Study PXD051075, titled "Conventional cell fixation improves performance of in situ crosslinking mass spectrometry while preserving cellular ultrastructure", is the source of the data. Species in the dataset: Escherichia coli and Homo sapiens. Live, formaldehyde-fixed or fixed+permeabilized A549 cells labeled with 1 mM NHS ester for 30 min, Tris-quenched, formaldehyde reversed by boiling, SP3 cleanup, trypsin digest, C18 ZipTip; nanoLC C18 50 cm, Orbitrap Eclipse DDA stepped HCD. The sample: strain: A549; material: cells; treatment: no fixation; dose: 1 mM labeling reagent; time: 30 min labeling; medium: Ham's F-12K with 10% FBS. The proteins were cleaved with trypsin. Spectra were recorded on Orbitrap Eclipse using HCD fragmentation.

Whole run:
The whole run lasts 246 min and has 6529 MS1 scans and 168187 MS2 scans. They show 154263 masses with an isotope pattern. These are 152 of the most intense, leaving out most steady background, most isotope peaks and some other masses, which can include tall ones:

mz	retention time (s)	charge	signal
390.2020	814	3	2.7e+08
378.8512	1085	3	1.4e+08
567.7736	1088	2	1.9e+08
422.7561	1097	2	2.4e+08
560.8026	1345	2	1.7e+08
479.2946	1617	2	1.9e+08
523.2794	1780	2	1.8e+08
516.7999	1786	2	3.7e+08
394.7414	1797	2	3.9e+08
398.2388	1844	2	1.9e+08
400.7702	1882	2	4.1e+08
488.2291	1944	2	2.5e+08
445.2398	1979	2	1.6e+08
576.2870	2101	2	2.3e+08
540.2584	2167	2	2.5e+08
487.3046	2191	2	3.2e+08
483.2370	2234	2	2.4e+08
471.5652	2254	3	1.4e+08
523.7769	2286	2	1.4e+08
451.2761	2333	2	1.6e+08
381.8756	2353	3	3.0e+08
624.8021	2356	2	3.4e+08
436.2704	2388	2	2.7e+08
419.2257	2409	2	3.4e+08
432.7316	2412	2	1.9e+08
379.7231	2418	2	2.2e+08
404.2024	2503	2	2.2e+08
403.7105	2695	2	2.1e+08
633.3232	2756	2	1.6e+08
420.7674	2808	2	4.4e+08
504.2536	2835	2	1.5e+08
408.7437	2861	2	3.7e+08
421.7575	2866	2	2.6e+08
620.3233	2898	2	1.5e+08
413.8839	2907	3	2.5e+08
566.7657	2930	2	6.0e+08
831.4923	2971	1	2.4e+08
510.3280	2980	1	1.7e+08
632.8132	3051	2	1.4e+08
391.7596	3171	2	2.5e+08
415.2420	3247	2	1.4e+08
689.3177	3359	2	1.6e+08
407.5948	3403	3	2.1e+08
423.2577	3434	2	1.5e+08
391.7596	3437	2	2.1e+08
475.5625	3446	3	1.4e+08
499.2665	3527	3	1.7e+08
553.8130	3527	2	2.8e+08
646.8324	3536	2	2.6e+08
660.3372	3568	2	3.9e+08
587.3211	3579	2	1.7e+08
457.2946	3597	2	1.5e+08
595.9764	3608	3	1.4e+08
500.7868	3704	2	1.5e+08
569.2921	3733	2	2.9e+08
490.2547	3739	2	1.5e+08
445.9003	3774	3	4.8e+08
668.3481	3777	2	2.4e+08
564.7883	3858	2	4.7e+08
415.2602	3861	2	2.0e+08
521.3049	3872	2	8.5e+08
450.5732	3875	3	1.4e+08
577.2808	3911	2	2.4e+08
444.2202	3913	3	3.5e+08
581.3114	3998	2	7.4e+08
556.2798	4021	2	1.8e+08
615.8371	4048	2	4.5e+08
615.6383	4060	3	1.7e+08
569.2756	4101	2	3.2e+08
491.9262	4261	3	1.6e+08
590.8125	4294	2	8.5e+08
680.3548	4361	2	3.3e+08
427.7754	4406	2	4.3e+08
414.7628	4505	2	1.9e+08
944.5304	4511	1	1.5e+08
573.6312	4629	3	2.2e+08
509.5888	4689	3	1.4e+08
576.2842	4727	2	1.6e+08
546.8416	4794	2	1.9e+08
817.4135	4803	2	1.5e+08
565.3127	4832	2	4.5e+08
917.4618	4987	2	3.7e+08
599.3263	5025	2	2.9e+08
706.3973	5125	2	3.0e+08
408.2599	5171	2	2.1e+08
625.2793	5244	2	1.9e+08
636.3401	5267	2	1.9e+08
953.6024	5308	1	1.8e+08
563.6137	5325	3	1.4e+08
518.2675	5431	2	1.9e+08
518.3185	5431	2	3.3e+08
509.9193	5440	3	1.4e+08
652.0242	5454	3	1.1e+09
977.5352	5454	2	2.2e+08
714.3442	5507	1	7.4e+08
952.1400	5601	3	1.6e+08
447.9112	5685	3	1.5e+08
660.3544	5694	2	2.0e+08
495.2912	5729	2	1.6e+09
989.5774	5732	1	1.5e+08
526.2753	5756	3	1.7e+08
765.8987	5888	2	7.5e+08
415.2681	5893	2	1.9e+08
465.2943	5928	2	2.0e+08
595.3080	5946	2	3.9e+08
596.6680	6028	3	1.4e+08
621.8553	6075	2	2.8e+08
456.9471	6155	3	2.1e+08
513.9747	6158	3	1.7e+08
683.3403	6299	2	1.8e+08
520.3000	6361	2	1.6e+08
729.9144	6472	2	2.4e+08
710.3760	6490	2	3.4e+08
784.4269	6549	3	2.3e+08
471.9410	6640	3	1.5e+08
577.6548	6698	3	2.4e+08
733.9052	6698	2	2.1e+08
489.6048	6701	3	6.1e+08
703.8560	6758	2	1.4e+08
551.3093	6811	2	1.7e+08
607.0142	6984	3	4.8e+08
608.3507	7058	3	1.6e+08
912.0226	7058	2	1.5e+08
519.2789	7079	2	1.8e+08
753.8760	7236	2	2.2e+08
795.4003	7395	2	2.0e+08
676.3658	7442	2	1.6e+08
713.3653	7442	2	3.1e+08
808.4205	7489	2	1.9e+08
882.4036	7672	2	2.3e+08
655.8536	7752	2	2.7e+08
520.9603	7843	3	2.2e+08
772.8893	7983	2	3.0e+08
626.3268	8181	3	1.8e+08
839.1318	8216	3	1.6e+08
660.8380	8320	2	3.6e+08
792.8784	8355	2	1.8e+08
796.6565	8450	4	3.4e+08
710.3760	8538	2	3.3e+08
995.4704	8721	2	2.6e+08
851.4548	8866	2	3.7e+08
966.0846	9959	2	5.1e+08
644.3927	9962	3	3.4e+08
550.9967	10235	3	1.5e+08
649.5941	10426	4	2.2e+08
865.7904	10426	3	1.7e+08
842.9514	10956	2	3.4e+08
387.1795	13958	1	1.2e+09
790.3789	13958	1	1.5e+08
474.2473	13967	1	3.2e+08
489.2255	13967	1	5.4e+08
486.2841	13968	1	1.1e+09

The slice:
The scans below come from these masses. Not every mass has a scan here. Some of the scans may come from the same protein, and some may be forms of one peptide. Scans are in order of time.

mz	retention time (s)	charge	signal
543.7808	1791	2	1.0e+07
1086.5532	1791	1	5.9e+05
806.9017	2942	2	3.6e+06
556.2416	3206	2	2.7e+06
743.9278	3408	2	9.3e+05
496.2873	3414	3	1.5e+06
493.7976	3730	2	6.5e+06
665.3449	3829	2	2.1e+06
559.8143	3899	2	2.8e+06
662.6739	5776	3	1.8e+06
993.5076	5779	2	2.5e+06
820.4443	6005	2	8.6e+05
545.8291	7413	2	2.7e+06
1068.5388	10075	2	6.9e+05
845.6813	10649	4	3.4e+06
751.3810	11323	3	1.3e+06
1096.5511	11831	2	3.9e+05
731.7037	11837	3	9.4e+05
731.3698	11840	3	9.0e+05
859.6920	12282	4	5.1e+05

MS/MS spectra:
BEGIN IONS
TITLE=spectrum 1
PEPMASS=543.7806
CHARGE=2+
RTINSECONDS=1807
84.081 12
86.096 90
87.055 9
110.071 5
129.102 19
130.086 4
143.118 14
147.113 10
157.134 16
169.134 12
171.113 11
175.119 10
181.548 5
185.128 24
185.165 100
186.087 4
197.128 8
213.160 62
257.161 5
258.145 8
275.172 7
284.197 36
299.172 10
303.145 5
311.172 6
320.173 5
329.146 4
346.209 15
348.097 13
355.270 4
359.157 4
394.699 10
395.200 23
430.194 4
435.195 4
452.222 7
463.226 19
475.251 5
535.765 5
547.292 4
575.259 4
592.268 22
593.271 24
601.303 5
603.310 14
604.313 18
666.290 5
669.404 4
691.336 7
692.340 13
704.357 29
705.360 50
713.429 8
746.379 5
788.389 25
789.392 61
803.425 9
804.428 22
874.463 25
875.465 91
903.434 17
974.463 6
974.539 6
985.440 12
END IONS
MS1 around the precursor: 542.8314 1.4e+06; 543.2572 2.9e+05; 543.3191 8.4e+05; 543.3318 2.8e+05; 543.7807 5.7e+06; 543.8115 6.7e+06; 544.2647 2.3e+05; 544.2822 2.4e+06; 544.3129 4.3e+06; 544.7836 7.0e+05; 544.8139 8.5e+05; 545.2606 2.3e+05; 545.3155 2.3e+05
Suggested sequence: IANPVEGSSGR
How sure: 99%
Other possibilities: -
Protein: Poly(rC)-binding protein 1 (PCBP1, Q15365)
Annotation: 86.096 = L/I immonium, 788.389 = y_8, 185.128 = b_2, 592.268 = y_6, 463.226 = y_5, 157.134 = a_2, 299.172 = b_3, 394.699 = y_8^2+, 175.119 = y_1, 87.055 = N immonium, 691.336 = y_7, 311.172 = NPV internal
Likely co-fragmented peptide: IVAVTGAEAQK (2+), giving 147.113 = y_1, 213.160 = b_2, 275.172 = y_2, 284.197 = b_3, 346.209 = y_3, 475.251 = y_4, 603.310 = y_6, 704.357 = y_7, 803.425 = y_8, 874.463 = y_9

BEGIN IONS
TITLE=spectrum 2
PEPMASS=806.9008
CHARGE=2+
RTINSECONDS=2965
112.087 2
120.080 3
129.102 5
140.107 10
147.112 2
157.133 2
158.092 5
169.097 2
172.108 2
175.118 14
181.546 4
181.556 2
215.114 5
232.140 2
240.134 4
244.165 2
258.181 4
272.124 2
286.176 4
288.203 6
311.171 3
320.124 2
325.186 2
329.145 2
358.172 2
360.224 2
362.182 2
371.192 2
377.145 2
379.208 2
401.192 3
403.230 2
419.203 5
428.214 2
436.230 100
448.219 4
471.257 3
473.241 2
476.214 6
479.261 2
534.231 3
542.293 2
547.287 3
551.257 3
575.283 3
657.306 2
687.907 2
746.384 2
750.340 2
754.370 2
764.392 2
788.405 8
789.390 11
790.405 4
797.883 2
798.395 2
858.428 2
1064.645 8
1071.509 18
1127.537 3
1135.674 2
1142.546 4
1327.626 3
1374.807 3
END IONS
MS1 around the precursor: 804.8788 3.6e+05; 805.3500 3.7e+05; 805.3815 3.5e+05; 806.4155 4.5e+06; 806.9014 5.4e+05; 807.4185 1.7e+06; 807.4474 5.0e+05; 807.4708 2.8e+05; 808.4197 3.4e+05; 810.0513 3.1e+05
Suggested sequence: K[+56.0262]TGQAPGYSYTAANK
How sure: 40%
Other possibilities: -
Protein: Cytochrome c (CYCS, P99999), if the peptide is right
Annotation: 1071.509 = y_10, 129.102 = y_1-H2O, 1142.546 = y_11, 286.176 = b_2, 258.181 = a_2, 1327.626 = y_13, 471.257 = b_4, 147.112 = y_1, 157.133 = a_1, 542.293 = b_5, 325.186 = b_3-H2O, 403.230 = y_4, 798.395 = p-NH3^2+, 754.370 = y_7

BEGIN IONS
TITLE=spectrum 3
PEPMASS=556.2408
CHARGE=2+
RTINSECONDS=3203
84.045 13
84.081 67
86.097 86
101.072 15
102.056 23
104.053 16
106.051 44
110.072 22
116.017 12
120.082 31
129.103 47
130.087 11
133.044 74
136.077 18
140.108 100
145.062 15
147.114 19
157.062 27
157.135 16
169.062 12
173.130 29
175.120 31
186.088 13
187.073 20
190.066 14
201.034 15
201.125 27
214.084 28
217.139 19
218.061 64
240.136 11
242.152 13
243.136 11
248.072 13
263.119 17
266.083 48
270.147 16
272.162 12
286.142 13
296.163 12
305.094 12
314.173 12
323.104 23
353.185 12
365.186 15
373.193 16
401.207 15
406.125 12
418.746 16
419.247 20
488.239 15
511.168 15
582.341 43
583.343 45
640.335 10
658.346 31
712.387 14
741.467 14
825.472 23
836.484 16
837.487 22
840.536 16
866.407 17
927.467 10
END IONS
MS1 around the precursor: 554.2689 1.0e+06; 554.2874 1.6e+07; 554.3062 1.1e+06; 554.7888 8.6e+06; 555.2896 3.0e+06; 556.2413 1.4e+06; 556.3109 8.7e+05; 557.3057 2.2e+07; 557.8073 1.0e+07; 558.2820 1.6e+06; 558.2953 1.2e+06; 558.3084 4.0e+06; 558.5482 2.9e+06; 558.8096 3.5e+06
Suggested sequence: LSSEK[+56.0262]GMGC[+57.0215]S
How sure: 90%
Other possibilities: -
Protein: Poly(rC)-binding protein 1 (PCBP1, Q15365)
Annotation: 86.097 = L/I immonium, 133.044 = C(cam) immonium, 266.083 = y_2, 106.051 = y_1, 658.346 = b_6, 173.130 = a_2, 201.125 = b_2, 102.056 = E immonium, 323.104 = y_3, 373.193 = K[+56.0262]GM internal, 104.053 = M immonium, 270.147 = b_3-H2O, 511.168 = y_5, 488.239 = SSEK[+56.0262] internal, 401.207 = SEK[+56.0262] internal, 84.045 = E-H2O immonium, 248.072 = y_2-H2O, 305.094 = y_3-H2O, 406.125 = GMGC[+57.0215] internal, 640.335 = b_6-H2O

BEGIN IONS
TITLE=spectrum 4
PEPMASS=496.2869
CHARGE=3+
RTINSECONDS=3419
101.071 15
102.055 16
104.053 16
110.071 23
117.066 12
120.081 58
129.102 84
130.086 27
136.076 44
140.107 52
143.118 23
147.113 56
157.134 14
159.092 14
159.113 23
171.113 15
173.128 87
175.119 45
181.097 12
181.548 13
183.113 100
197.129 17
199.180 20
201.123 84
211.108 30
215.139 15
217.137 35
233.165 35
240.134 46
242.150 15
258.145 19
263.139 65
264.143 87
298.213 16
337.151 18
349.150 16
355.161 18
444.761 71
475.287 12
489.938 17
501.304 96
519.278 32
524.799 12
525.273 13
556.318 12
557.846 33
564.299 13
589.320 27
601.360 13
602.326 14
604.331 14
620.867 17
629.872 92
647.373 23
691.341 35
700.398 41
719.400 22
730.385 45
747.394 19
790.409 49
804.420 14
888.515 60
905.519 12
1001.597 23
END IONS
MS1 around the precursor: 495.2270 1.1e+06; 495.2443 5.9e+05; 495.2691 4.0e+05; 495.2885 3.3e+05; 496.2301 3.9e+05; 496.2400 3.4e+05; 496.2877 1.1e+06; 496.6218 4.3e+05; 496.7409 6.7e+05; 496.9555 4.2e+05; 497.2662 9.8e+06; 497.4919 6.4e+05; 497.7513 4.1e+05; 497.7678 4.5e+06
Suggested sequence: EVGSIIGK[+56.0262]KGESVK
How sure: 90%
Other possibilities: -
Protein: Poly(rC)-binding protein 1 (PCBP1, Q15365) (or a close relative)
Annotation: 501.304 = y_9^2+, 629.872 = y_12^2+, 129.102 = y_1-H2O, 201.123 = a_2, 444.761 = y_8^2+, 888.515 = y_8, 147.113 = y_1, 557.846 = y_10^2+, 519.278 = y_5, 211.108 = b_2-H2O, 130.086 = y_1-NH3, 1001.597 = y_9, 647.373 = y_6, 258.145 = a_3, 355.161 = b_4-H2O, 620.867 = y_12-H2O^2+, 102.055 = a_1, 601.360 = y_11^2+

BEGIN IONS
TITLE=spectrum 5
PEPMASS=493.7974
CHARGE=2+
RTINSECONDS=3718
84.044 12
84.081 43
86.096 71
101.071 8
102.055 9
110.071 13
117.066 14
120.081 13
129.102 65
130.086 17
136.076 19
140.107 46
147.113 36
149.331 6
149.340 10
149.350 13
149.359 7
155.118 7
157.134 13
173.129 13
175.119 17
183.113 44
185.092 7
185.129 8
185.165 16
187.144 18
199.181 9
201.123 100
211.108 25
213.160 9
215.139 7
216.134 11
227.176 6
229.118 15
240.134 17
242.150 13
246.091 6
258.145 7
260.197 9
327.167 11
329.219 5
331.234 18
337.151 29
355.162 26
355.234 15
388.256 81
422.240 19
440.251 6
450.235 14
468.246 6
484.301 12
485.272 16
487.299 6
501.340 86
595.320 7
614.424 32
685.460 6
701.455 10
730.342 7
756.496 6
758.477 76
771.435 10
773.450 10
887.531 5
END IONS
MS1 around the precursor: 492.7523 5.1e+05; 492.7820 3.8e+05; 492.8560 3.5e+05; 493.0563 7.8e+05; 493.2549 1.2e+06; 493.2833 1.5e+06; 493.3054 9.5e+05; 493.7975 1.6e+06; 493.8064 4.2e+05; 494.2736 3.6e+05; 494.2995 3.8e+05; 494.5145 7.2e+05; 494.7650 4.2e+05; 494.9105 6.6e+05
Compared with scan 4, this peptide measures about 500.26 Da lighter. Recurring here: scan 4's y_1. Shifted by that mass: that scan's y_8 to 388.256 (y_3 here), y_9 to 501.340 (y_4 here).
Suggested sequence: EVGSIIGK[+56.0262]K
How sure: 90%
Other possibilities: -
Protein: Poly(rC)-binding protein 1 (PCBP1, Q15365) (or a close relative)
Annotation: 201.123 = a_2, 501.340 = y_4, 388.256 = y_3, 758.477 = y_7, 86.096 = L/I immonium, 129.102 = y_1-H2O, 84.081 = K-NH3 immonium, 147.113 = y_1, 614.424 = y_5, 355.162 = b_4-H2O, 211.108 = b_2-H2O, 331.234 = y_2, 130.086 = y_1-NH3, 229.118 = b_2, 355.234 = IGK[+56.0262] internal, 242.150 = GK[+56.0262] internal, 84.044 = E-H2O immonium, 701.455 = y_6, 102.055 = a_1, 199.181 = II-CO internal, 258.145 = a_3, 227.176 = II internal, 468.246 = b_5-H2O

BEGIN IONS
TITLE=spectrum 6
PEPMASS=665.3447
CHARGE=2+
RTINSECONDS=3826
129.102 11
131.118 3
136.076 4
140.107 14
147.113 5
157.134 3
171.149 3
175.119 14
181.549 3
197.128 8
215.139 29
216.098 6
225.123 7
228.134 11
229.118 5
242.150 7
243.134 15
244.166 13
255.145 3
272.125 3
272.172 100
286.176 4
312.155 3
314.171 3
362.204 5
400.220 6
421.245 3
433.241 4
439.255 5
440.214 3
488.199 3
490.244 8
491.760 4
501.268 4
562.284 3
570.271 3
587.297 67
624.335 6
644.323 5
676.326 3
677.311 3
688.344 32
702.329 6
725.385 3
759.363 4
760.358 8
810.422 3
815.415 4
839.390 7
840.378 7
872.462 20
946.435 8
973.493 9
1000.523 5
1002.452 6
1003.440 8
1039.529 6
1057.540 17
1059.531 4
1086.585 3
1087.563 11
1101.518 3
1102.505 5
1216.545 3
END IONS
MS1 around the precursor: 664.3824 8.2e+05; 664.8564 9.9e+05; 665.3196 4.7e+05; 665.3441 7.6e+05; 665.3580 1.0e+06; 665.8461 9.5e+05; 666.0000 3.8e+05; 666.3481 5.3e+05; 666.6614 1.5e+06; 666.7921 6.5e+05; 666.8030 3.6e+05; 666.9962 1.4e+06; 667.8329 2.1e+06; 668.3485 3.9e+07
Suggested sequence: ELSQK[+56.0262]TPPSMR
How sure: 90%
Other possibilities: -
Protein: Actin-like protein 6A (ACTL6A, O96019) (or a close relative)
Annotation: 587.297 = y_5, 688.344 = y_6, 215.139 = a_2, 872.462 = y_7, 243.134 = b_2, 175.119 = y_1, 1087.563 = y_9, 490.244 = y_4, 225.123 = b_2-H2O, 624.335 = b_5-H2O, 400.220 = SQK[+56.0262] internal, 1000.523 = y_8, 491.760 = y_8-H2O^2+, 501.268 = SQK[+56.0262]T internal, 440.214 = b_4-H2O, 570.271 = y_5-NH3, 312.155 = b_3-H2O, 725.385 = b_6-H2O

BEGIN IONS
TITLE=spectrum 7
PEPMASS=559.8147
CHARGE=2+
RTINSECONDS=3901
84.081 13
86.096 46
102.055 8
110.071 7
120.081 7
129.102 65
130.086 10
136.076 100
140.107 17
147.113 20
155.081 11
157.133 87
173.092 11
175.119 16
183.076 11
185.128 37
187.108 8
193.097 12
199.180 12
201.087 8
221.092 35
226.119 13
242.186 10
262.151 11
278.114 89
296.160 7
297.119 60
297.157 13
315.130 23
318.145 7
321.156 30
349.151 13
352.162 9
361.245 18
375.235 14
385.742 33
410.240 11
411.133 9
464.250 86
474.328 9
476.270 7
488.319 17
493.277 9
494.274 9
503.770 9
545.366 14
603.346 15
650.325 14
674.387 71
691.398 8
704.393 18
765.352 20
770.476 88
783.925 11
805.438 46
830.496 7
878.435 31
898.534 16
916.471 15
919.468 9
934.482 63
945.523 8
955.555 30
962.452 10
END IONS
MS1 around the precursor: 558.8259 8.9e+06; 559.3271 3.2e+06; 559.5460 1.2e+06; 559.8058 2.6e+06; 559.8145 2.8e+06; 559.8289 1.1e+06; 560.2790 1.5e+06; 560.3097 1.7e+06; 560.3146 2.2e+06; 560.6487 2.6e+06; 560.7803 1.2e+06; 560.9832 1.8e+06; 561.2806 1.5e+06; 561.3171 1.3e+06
Suggested sequence: YGGAPQALTLK
How sure: 99%
Other possibilities: -
Protein: AP-2 complex subunit alpha-1 (AP2A1, O95782)
Annotation: 136.076 = Y immonium, 278.114 = b_3, 770.476 = y_7, 129.102 = y_1-H2O, 86.096 = L/I immonium, 221.092 = b_2, 385.742 = y_7^2+, 321.156 = a_4, 955.555 = y_10, 147.113 = y_1, 361.245 = y_3, 898.534 = y_9, 545.366 = y_5, 349.151 = b_4, 226.119 = GAP internal, 84.081 = K-NH3 immonium, 297.157 = APQ internal, 193.097 = a_2, 410.240 = PQAL internal, 242.186 = y_2-H2O, 130.086 = y_1-NH3, 474.328 = y_4
Likely co-fragmented peptide: AIETTDIISR (2+), giving 175.119 = y_1, 185.128 = b_2, 262.151 = y_2, 375.235 = y_3, 488.319 = y_4, 603.346 = y_5, 704.393 = y_6, 805.438 = y_7, 934.482 = y_8

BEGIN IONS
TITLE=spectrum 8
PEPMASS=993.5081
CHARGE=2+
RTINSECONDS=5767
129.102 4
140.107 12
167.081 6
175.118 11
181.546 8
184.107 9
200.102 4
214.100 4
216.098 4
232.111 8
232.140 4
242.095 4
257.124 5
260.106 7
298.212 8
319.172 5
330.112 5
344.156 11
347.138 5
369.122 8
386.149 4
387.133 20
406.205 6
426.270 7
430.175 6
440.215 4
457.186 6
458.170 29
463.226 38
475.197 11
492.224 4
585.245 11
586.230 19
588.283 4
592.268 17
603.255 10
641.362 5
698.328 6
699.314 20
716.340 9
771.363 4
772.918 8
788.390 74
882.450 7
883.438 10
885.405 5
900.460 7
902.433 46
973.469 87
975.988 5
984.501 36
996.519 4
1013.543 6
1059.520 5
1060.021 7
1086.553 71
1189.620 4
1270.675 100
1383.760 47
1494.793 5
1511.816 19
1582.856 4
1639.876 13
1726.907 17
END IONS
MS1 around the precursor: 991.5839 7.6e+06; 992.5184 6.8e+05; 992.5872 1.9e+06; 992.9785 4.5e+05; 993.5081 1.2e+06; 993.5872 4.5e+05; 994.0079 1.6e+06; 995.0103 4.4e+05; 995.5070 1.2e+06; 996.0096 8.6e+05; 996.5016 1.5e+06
Relative to scan 1, this peptide measures about 899.45 Da heavier. Shared peaks include scan 1's y_1, y_5, y_6 and y_8.
Suggested sequence: QMSGAQIK[+56.0262]IANPVEGSSGR
How sure: 90%
Other possibilities: -
Protein: Poly(rC)-binding protein 1 (PCBP1, Q15365)
Annotation: 1270.675 = y_12, 973.469 = y_10, 788.390 = y_8, 1086.553 = y_11, 1383.760 = y_13, 902.433 = y_9, 463.226 = y_5, 984.501 = p-H2O^2+, 458.170 = b_5-NH3, 699.314 = b_7-NH3, 387.133 = b_4-NH3, 1511.816 = y_14, 586.230 = b_6-NH3, 592.268 = y_6, 1726.907 = y_17, 1639.876 = y_16, 175.118 = y_1, 475.197 = b_5, 344.156 = SGAQ internal, 585.245 = b_6-H2O, 883.438 = b_8-NH3, 603.255 = b_6, 716.340 = b_7, 298.212 = IK[+56.0262] internal, 232.111 = a_2, 900.460 = b_8, 260.106 = b_2, 426.270 = QIK[+56.0262] internal, 882.450 = b_8-H2O, 698.328 = b_7-H2O, 406.205 = y_4, 457.186 = b_5-H2O, 1013.543 = b_9, 1494.793 = y_14-NH3, 319.172 = y_3, 885.405 = y_9-NH3, 347.138 = b_3, 330.112 = b_3-NH3, 257.124 = GAQ internal, 996.519 = b_9-NH3, 1582.856 = y_15, 771.363 = y_8-NH3, 242.095 = b_2-H2O, 200.102 = AQ internal, 216.098 = SGA internal, 232.140 = y_2, 386.149 = b_4-H2O, 440.215 = NPVE internal

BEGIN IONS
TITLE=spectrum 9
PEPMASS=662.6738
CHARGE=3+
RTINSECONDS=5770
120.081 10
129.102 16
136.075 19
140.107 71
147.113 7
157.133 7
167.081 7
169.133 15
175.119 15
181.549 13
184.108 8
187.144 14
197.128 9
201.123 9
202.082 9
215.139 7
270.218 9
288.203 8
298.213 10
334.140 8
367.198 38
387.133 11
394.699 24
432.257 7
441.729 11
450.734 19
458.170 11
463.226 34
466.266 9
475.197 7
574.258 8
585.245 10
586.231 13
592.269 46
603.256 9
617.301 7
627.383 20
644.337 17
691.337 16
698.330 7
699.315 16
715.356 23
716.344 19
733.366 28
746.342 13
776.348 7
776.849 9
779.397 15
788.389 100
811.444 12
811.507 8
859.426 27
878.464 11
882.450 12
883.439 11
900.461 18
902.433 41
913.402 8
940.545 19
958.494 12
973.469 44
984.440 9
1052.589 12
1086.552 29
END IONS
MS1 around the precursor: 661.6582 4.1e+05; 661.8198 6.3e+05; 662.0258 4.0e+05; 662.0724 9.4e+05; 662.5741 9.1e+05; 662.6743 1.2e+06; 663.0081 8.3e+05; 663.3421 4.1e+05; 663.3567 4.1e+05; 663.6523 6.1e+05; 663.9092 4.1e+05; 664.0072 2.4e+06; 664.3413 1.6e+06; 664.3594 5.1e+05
The same neutral mass as scan 8, at another charge and at about the same time. The peaks in common include that scan's b_8, y_1, y_5, y_6, y_8, y_9, y_10 and y_11.
Suggested sequence: QMSGAQIK[+56.0262]IANPVEGSSGR
How sure: 90%
Other possibilities: -
Protein: Poly(rC)-binding protein 1 (PCBP1, Q15365)
Annotation: 788.389 = y_8, 592.269 = y_6, 973.469 = y_10, 902.433 = y_9, 463.226 = y_5, 1086.552 = y_11, 394.699 = y_8^2+, 716.344 = b_7, 450.734 = b_8^2+, 900.461 = b_8, 691.337 = y_7, 699.315 = b_7-NH3, 175.119 = y_1, 169.133 = PV-CO internal, 586.231 = b_6-NH3, 811.444 = y_16-H2O^2+, 882.450 = b_8-H2O, 387.133 = b_4-NH3, 441.729 = b_8-H2O^2+, 458.170 = b_5-NH3, 883.439 = b_8-NH3, 298.213 = IK[+56.0262] internal, 585.245 = b_6-H2O, 197.128 = PV internal, 603.256 = b_6, 270.218 = IK[+56.0262]-CO internal, 574.258 = y_6-H2O, 698.330 = b_7-H2O, 475.197 = b_5

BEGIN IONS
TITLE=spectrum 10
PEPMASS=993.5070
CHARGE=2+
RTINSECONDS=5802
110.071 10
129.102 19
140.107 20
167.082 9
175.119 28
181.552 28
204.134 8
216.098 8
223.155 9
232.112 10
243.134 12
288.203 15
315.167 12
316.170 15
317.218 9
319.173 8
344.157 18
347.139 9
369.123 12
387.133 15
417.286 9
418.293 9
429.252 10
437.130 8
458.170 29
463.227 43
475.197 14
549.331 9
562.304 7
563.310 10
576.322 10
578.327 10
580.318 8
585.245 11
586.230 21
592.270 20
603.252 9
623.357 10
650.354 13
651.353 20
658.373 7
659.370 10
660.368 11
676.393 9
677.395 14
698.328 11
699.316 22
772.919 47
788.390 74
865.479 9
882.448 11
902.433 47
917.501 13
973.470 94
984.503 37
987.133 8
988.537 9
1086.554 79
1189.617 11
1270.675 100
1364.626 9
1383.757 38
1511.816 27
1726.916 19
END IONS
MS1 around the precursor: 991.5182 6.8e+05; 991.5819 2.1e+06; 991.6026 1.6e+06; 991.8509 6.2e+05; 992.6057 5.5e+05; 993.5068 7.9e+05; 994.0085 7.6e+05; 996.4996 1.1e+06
Same neutral mass as scan 9, in a different charge state. Shared peaks include scan 9's b_6, y_1, y_5, y_6, y_8, y_9, y_10 and y_11.
Suggested sequence: QMSGAQIK[+56.0262]IANPVEGSSGR
How sure: 90%
Other possibilities: -
Protein: Poly(rC)-binding protein 1 (PCBP1, Q15365)
Annotation: 1270.675 = y_12, 973.470 = y_10, 1086.554 = y_11, 788.390 = y_8, 902.433 = y_9, 463.227 = y_5, 1383.757 = y_13, 984.503 = p-H2O^2+, 458.170 = b_5-NH3, 175.119 = y_1, 1511.816 = y_14, 699.316 = b_7-NH3, 586.230 = b_6-NH3, 592.270 = y_6, 1726.916 = y_17, 344.157 = SGAQ internal, 387.133 = b_4-NH3, 475.197 = b_5, 882.448 = b_8-H2O, 585.245 = b_6-H2O, 698.328 = b_7-H2O, 232.112 = a_2, 603.252 = b_6, 347.139 = b_3, 319.173 = y_3, 216.098 = SGA internal

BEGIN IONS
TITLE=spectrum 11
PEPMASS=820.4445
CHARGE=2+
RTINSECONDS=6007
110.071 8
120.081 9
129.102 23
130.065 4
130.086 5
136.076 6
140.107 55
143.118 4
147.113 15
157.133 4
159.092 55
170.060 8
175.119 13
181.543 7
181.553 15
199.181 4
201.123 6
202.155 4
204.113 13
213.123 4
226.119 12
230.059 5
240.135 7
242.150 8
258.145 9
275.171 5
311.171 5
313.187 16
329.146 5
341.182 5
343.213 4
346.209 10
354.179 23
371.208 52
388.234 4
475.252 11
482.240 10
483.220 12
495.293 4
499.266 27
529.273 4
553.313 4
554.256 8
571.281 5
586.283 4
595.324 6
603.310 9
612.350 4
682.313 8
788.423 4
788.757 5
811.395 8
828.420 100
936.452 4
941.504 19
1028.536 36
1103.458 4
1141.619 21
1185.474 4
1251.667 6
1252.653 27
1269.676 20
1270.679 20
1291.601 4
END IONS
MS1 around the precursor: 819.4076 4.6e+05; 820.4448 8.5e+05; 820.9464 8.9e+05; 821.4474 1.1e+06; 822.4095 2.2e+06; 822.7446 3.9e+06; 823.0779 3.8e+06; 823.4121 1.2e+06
Suggested sequence: WK[+56.0262]QLSLPQQEAQK
How sure: 90%
Other possibilities: -
Protein: AP-2 complex subunit alpha-1 (AP2A1, O95782)
Annotation: 828.420 = y_7, 159.092 = W immonium, 371.208 = b_2, 1028.536 = y_9, 499.266 = b_3, 1252.653 = y_11-NH3, 129.102 = y_1-H2O, 354.179 = b_2-NH3, 1141.619 = y_10, 1270.679 = y_11 isotope, 1269.676 = y_11, 941.504 = y_8, 313.187 = K[+56.0262]Q internal, 147.113 = y_1, 226.119 = PQ internal, 483.220 = PQQE internal, 475.252 = y_4, 482.240 = b_3-NH3, 346.209 = y_3, 603.310 = y_5, 258.145 = y_2-NH3, 554.256 = PQQEA internal, 242.150 = QL internal, 682.313 = PQQEAQ internal, 811.395 = y_7-NH3, 201.123 = LS internal, 1251.667 = y_11-H2O, 595.324 = b_4-NH3, 130.086 = y_1-NH3, 275.171 = y_2, 329.146 = QEA internal, 586.283 = y_5-NH3, 343.213 = a_2, 612.350 = b_4

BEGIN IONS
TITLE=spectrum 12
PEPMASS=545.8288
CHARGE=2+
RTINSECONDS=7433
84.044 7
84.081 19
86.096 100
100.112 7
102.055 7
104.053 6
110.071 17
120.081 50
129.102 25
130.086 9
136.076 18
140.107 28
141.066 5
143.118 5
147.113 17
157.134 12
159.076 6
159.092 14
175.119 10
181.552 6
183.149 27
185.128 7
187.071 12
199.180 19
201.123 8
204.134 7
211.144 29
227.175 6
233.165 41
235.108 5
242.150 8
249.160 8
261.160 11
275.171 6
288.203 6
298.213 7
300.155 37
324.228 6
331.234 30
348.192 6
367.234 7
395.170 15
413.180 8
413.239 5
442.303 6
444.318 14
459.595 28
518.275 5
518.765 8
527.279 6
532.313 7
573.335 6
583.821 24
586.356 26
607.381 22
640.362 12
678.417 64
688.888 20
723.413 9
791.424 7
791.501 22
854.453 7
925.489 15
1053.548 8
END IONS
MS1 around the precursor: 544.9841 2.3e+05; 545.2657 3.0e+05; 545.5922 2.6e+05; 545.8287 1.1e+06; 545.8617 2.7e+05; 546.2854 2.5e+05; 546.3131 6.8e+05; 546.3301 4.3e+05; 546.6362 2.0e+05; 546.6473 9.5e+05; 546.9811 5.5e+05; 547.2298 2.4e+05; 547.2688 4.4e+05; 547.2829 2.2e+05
Suggested sequence: ADLIAYLK[+56.0262]K
How sure: 90%
Other possibilities: -
Protein: Cytochrome c (CYCS, P99999)
Annotation: 86.096 = L/I immonium, 678.417 = y_5, 300.155 = b_3, 331.234 = y_2, 129.102 = y_1-H2O, 607.381 = y_4, 791.501 = y_6, 84.081 = K-NH3 immonium, 136.076 = Y immonium, 147.113 = y_1, 444.318 = y_3, 187.071 = b_2, 130.086 = y_1-NH3, 298.213 = LIA internal, 532.313 = AYLK[+56.0262] internal, 159.076 = a_2, 348.192 = IAY internal, 413.239 = b_4

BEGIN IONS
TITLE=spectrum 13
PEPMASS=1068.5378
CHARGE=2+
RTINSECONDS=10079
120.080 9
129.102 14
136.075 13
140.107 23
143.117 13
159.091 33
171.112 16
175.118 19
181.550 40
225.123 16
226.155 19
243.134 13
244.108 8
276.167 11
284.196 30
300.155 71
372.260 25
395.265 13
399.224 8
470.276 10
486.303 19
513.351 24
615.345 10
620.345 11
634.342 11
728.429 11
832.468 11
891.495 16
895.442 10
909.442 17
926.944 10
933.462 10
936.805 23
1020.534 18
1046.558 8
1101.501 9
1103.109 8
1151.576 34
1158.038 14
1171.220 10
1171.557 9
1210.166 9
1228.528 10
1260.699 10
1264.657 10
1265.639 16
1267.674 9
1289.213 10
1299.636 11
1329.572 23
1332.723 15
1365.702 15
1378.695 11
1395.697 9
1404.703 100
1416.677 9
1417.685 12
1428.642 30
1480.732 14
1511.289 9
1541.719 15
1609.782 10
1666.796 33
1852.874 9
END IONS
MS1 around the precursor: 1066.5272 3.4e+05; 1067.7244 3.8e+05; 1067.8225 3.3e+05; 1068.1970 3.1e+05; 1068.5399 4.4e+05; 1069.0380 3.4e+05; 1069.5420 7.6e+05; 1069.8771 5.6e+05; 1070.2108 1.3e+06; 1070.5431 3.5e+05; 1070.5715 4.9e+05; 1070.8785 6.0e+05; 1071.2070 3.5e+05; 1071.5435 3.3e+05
Suggested sequence: GIIWGEDTLMEYLENPKK
How sure: 99%
Other possibilities: -
Protein: Cytochrome c (CYCS, P99999)
Annotation: 1151.576 = y_9, 159.091 = W immonium, 1666.796 = y_14, 284.196 = b_3, 372.260 = y_3, 486.303 = y_4, 1020.534 = y_8, 891.495 = y_7, 171.112 = b_2, 1365.702 = y_11, 1480.732 = y_12, 129.102 = y_1-H2O, 136.075 = Y immonium, 143.117 = a_2, 728.429 = y_6, 470.276 = b_4, 926.944 = y_15^2+, 1264.657 = y_10, 615.345 = y_5, 1609.782 = y_13, 1852.874 = y_15

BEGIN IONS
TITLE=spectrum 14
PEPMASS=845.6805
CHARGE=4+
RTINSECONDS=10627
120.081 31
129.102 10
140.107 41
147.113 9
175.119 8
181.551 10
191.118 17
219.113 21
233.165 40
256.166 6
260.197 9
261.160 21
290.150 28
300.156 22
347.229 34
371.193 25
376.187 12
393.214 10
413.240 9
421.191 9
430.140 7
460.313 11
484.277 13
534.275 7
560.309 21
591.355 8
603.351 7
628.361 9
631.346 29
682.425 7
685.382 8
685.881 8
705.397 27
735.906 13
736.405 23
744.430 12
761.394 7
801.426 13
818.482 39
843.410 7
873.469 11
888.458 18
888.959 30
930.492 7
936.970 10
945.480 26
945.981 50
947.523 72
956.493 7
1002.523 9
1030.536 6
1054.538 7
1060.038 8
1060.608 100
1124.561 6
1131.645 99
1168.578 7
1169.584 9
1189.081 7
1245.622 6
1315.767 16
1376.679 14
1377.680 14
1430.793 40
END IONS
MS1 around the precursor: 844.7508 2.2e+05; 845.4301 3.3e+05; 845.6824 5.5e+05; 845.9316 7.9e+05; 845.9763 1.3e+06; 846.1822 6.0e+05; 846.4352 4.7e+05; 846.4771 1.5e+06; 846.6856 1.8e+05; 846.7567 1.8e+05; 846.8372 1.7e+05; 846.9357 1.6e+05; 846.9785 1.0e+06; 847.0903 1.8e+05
Suggested sequence: AFAMIIDKLEEDIN[+0.9840]SSMTNSTAASRPPVTLR
How sure: 80%
Other possibilities: AFAMIIDKLEEDINSSMTNSTAASRPPVTLR at M+1 (15%)
The extra dalton could be deamidation or an isotope peak.
Protein: Poly(rC)-binding protein 1 (PCBP1, Q15365)
Annotation (best match): 945.981 = y_18^2+, 120.081 = F immonium, 888.959 = y_17^2+ isotope, 290.150 = b_3, 736.405 = y_14^2+ isotope, 219.113 = b_2, 888.458 = y_17^2+, 191.118 = a_2, 1377.680 = b_12 isotope, 1376.679 = b_12, 801.426 = y_15^2+, 735.906 = y_14^2+, 936.970 = y_18-H2O^2+, 421.191 = b_4, 628.361 = y_12^2+, 1002.523 = y_19^2+, 175.119 = y_1, 685.881 = y_13^2+ isotope, 685.382 = y_13^2+, 1060.038 = y_20^2+, 534.275 = b_5, 1189.081 = y_22^2+, 682.425 = y_6, 1054.538 = y_29^3+, 1124.561 = y_21^2+, 1245.622 = y_23^2+

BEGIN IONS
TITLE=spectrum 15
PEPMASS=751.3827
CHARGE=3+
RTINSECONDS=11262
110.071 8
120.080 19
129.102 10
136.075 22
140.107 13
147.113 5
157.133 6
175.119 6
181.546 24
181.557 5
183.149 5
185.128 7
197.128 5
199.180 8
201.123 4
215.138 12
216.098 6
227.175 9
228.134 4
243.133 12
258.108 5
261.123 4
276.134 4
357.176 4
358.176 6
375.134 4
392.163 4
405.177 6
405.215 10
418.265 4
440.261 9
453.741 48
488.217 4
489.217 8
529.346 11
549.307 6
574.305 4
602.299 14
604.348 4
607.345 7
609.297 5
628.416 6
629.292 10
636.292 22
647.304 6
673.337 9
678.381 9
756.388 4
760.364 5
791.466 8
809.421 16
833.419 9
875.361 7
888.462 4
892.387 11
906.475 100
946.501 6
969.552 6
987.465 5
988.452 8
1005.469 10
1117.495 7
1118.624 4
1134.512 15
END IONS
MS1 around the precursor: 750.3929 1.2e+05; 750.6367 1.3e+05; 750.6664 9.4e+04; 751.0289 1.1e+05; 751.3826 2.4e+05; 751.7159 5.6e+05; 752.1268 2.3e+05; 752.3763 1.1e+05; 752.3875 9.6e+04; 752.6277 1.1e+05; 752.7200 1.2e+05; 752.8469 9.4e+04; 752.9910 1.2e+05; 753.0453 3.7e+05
Suggested sequence: ELFQEMNIELVPPYMIASK
How sure: 99%
Other possibilities: -
Protein: Actin-like protein 6A (ACTL6A, O96019)
Annotation: 906.475 = y_8, 453.741 = y_8^2+, 136.075 = Y immonium, 120.080 = F immonium, 809.421 = y_7, 1134.512 = b_9, 602.299 = PPYMI internal, 243.133 = b_2, 215.138 = a_2, 892.387 = b_7, 405.215 = y_7^2+, 129.102 = y_1-H2O, 629.292 = b_5-H2O, 1005.469 = b_8, 673.337 = PPYMIA internal, 489.217 = PPYM internal, 988.452 = b_8-NH3, 185.128 = IA internal, 1117.495 = b_9-NH3, 875.361 = b_7-NH3, 358.176 = PPY internal, 157.133 = IA-CO internal, 647.304 = b_5, 549.307 = y_5, 405.177 = FQE internal, 987.465 = b_8-H2O, 147.113 = y_1, 197.128 = VP internal, 258.108 = QE internal, 418.265 = y_4, 201.123 = y_4-NH3^2+, 888.462 = y_8-H2O, 1118.624 = y_10, 276.134 = FQ internal, 261.123 = PY internal, 228.134 = NI internal, 357.176 = NIE internal, 375.134 = EMN internal, 488.217 = EMNI internal, 392.163 = PYM internal

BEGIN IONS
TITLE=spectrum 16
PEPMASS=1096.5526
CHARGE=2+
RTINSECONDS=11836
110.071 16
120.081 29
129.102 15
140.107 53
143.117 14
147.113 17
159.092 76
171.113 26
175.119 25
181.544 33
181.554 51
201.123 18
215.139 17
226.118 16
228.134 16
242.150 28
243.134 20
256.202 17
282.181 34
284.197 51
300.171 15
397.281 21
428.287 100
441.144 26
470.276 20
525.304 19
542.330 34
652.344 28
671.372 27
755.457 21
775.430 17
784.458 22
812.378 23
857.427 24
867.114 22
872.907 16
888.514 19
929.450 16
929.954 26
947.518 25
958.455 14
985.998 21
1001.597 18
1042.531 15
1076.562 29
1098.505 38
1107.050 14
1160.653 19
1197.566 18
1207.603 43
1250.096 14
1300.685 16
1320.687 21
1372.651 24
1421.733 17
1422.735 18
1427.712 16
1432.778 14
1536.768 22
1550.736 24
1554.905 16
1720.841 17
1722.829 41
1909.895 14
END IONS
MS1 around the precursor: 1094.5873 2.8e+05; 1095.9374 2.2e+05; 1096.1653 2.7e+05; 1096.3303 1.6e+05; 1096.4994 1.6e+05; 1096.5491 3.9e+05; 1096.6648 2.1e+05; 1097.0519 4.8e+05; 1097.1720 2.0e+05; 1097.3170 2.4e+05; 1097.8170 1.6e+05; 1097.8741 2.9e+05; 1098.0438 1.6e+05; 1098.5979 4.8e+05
Against scan 13, the neutral mass is about 56.03 Da heavier. The peaks in common include scan 13's b_2, b_3 and b_4. Shifted by that mass: that scan's y_3 to 428.287, y_4 to 542.330, y_5 to 671.372, y_6 to 784.458, y_7 to 947.518.
Suggested sequence: GIIWGEDTLMEYLENPK[+56.0262]K
How sure: 90%
Other possibilities: -
Protein: Cytochrome c (CYCS, P99999)
Annotation: 428.287 = y_3, 159.092 = W immonium, 284.197 = b_3, 1207.603 = y_9, 1722.829 = y_14, 542.330 = y_4, 282.181 = PK[+56.0262] internal, 1076.562 = y_8, 671.372 = y_5, 171.113 = b_2, 947.518 = y_7, 784.458 = y_6, 1536.768 = y_12, 1320.687 = y_10, 243.134 = LE internal, 470.276 = b_4, 525.304 = y_4-NH3, 1422.735 = y_11 isotope, 147.113 = y_1, 256.202 = a_3, 1421.733 = y_11, 215.139 = TL internal, 300.171 = IW internal, 129.102 = y_1-H2O, 143.117 = a_2

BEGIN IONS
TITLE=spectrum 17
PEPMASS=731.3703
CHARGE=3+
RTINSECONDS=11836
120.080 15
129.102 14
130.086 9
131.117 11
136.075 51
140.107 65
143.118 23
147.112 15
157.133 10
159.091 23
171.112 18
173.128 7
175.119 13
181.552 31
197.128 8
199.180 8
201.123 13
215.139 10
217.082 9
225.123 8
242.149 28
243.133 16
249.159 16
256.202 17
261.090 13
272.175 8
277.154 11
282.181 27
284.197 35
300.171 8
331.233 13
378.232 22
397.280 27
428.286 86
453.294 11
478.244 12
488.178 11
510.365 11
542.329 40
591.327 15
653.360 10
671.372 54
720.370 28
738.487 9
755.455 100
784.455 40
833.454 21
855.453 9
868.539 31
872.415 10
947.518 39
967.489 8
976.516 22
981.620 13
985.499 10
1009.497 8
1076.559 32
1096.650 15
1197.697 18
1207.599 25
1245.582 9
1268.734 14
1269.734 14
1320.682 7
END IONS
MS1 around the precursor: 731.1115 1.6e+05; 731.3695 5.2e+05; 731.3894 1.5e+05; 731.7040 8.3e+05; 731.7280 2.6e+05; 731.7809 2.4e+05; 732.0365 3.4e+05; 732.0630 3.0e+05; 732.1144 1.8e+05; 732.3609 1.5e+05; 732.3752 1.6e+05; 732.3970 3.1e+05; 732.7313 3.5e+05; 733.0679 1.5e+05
The same neutral mass as scan 16, in a different charge state and at about the same time. Shared peaks include that scan's y_3, y_4, y_5, y_6, y_7, y_8, y_9 and y_10.
Suggested sequence: GIIWGEDTLMEYLENPK[+56.0262]K
How sure: 90%
Other possibilities: -
Protein: Cytochrome c (CYCS, P99999)
Annotation: 428.286 = y_3, 671.372 = y_5, 136.075 = Y immonium, 542.329 = y_4, 784.455 = y_6, 947.518 = y_7, 284.197 = b_3, 1076.559 = y_8, 282.181 = PK[+56.0262] internal, 1207.599 = y_9, 159.091 = W immonium, 143.118 = a_2, 171.112 = b_2, 256.202 = a_3, 249.159 = YL-CO internal, 243.133 = LE internal, 147.112 = y_1, 129.102 = y_1-H2O, 331.233 = y_2, 261.090 = ME internal, 277.154 = YL internal, 488.178 = WGED internal, 872.415 = b_8, 215.139 = TL internal, 985.499 = b_9, 653.360 = y_5-H2O, 130.086 = y_1-NH3, 217.082 = DT internal, 1245.582 = b_11, 967.489 = b_9-H2O, 300.171 = IW internal, 225.123 = LE-H2O internal, 197.128 = TL-H2O internal, 272.175 = IW-CO internal, 1320.682 = y_10

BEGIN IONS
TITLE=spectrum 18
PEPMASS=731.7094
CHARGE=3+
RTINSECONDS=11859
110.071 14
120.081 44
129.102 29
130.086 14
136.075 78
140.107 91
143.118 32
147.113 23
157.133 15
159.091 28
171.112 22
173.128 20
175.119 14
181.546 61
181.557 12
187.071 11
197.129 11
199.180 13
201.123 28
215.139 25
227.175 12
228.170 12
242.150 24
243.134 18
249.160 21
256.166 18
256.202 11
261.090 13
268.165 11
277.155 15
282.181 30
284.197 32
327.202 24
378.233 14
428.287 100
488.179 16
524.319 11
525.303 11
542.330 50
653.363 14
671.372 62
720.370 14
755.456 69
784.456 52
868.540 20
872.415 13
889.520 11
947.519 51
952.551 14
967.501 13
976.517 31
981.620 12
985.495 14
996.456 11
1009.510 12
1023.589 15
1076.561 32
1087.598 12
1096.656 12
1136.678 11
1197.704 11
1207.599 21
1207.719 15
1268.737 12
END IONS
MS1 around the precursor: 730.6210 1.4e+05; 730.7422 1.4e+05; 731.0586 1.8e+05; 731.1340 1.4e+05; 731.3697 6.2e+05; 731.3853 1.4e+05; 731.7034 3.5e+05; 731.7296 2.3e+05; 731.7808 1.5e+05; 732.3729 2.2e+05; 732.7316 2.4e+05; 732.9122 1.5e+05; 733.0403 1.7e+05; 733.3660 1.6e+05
Suggested sequence: GIIWGEDTLMEYLENPK[+56.0262]K at M+1
How sure: 90%
Other possibilities: -
Protein: Cytochrome c (CYCS, P99999)
Annotation: 428.287 = y_3, 136.075 = Y immonium, 671.372 = y_5, 784.456 = y_6, 947.519 = y_7, 542.330 = y_4, 1076.561 = y_8, 284.197 = b_3, 143.118 = a_2, 282.181 = PK[+56.0262] internal, 129.102 = y_1-H2O, 159.091 = W immonium, 215.139 = TL internal, 147.113 = y_1, 171.112 = b_2, 1207.599 = y_9, 249.160 = YL-CO internal, 243.134 = LE internal, 488.179 = WGED internal, 277.155 = YL internal, 985.495 = b_9, 130.086 = y_1-NH3, 653.363 = y_5-H2O, 261.090 = ME internal, 199.180 = II-CO internal, 872.415 = b_8, 227.175 = II internal, 525.303 = y_4-NH3, 256.202 = a_3, 197.129 = TL-H2O internal, 187.071 = GE internal, 524.319 = y_4-H2O

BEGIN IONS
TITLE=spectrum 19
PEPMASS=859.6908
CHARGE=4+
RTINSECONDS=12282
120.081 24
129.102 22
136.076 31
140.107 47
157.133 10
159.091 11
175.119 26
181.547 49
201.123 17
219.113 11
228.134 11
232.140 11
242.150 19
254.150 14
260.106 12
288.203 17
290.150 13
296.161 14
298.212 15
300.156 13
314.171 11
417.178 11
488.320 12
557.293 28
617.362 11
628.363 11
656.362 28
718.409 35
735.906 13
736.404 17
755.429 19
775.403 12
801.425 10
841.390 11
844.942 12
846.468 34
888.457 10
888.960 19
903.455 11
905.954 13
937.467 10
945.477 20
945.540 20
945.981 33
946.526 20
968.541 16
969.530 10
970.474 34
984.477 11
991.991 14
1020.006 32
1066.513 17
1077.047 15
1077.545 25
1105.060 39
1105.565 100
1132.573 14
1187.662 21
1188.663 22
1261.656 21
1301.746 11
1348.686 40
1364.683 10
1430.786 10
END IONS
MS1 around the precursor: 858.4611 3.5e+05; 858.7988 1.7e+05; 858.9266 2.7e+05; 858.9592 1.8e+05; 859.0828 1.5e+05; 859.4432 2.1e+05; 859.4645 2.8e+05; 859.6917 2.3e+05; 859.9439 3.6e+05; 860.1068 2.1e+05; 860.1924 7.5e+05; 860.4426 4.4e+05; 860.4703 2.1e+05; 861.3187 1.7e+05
Suggested sequence: AFAMIIDK[+56.0262]LEEDINSSMTNSTAASRPPVTLR at M+1
How sure: 40%
Other possibilities: -
Protein: Poly(rC)-binding protein 1 (PCBP1, Q15365), if the peptide is right
Annotation: 945.981 = y_18^2+ isotope, 175.119 = y_1, 120.081 = F immonium, 945.477 = y_18^2+, 888.960 = y_17^2+ isotope, 736.404 = y_14^2+ isotope, 288.203 = y_2, 735.906 = y_14^2+, 290.150 = b_3, 844.942 = y_16^2+, 488.320 = y_4, 628.363 = y_12^2+, 219.113 = b_2, 801.425 = y_15^2+, 888.457 = y_17^2+

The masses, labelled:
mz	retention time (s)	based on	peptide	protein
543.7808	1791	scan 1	IANPVEGSSGR	PCBP1
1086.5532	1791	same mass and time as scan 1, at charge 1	IANPVEGSSGR	PCBP1
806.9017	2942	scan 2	K[+56.0262]TGQAPGYSYTAANK (only a guess)	CYCS, if the peptide is right
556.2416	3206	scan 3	LSSEK[+56.0262]GMGC[+57.0215]S	PCBP1
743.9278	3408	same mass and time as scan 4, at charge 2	EVGSIIGK[+56.0262]KGESVK	PCBP1 (or a close relative)
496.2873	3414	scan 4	EVGSIIGK[+56.0262]KGESVK	PCBP1 (or a close relative)
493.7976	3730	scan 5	EVGSIIGK[+56.0262]K	PCBP1 (or a close relative)
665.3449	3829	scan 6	ELSQK[+56.0262]TPPSMR	ACTL6A (or a close relative)
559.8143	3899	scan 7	YGGAPQALTLK	AP2A1
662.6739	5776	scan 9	QMSGAQIK[+56.0262]IANPVEGSSGR	PCBP1
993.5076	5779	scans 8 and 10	QMSGAQIK[+56.0262]IANPVEGSSGR	PCBP1
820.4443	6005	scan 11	WK[+56.0262]QLSLPQQEAQK	AP2A1
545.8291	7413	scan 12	ADLIAYLK[+56.0262]K	CYCS
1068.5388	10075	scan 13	GIIWGEDTLMEYLENPKK	CYCS
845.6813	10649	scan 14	AFAMIIDKLEEDIN[+0.9840]SSMTNSTAASRPPVTLR (uncertain)	PCBP1
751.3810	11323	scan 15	ELFQEMNIELVPPYMIASK	ACTL6A
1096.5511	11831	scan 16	GIIWGEDTLMEYLENPK[+56.0262]K	CYCS
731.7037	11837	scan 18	GIIWGEDTLMEYLENPK[+56.0262]K at M+1	CYCS
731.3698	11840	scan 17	GIIWGEDTLMEYLENPK[+56.0262]K	CYCS
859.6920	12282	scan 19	AFAMIIDK[+56.0262]LEEDINSSMTNSTAASRPPVTLR at M+1 (only a guess)	PCBP1, if the peptide is right

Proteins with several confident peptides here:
- Scans 1, 3, 4, 5, 8, 9, 10 and 14: 6 peptides of Poly(rC)-binding protein 1 (PCBP1, Q15365). These scans cover residues 24-37, 71-101, 307-325 and 347-356 of its 356 residues. 2 of the peptides could also come from a close relative. Scan 19 may belong here too.
- Scans 6 and 15: 2 peptides of Actin-like protein 6A (ACTL6A, O96019). These scans cover residues 208-226 and 367-377 of its 429 residues. 1 of the peptides could also come from a close relative.
- Scans 7 and 11: 2 peptides of AP-2 complex subunit alpha-1 (AP2A1, O95782). These scans cover residues 846-856 and 879-891 of its 977 residues.
- Scans 12, 13, 16, 17 and 18: 2 peptides of Cytochrome c (CYCS, P99999). These scans cover residues 57-74 and 93-101 of its 105 residues. Scan 2 may belong here too.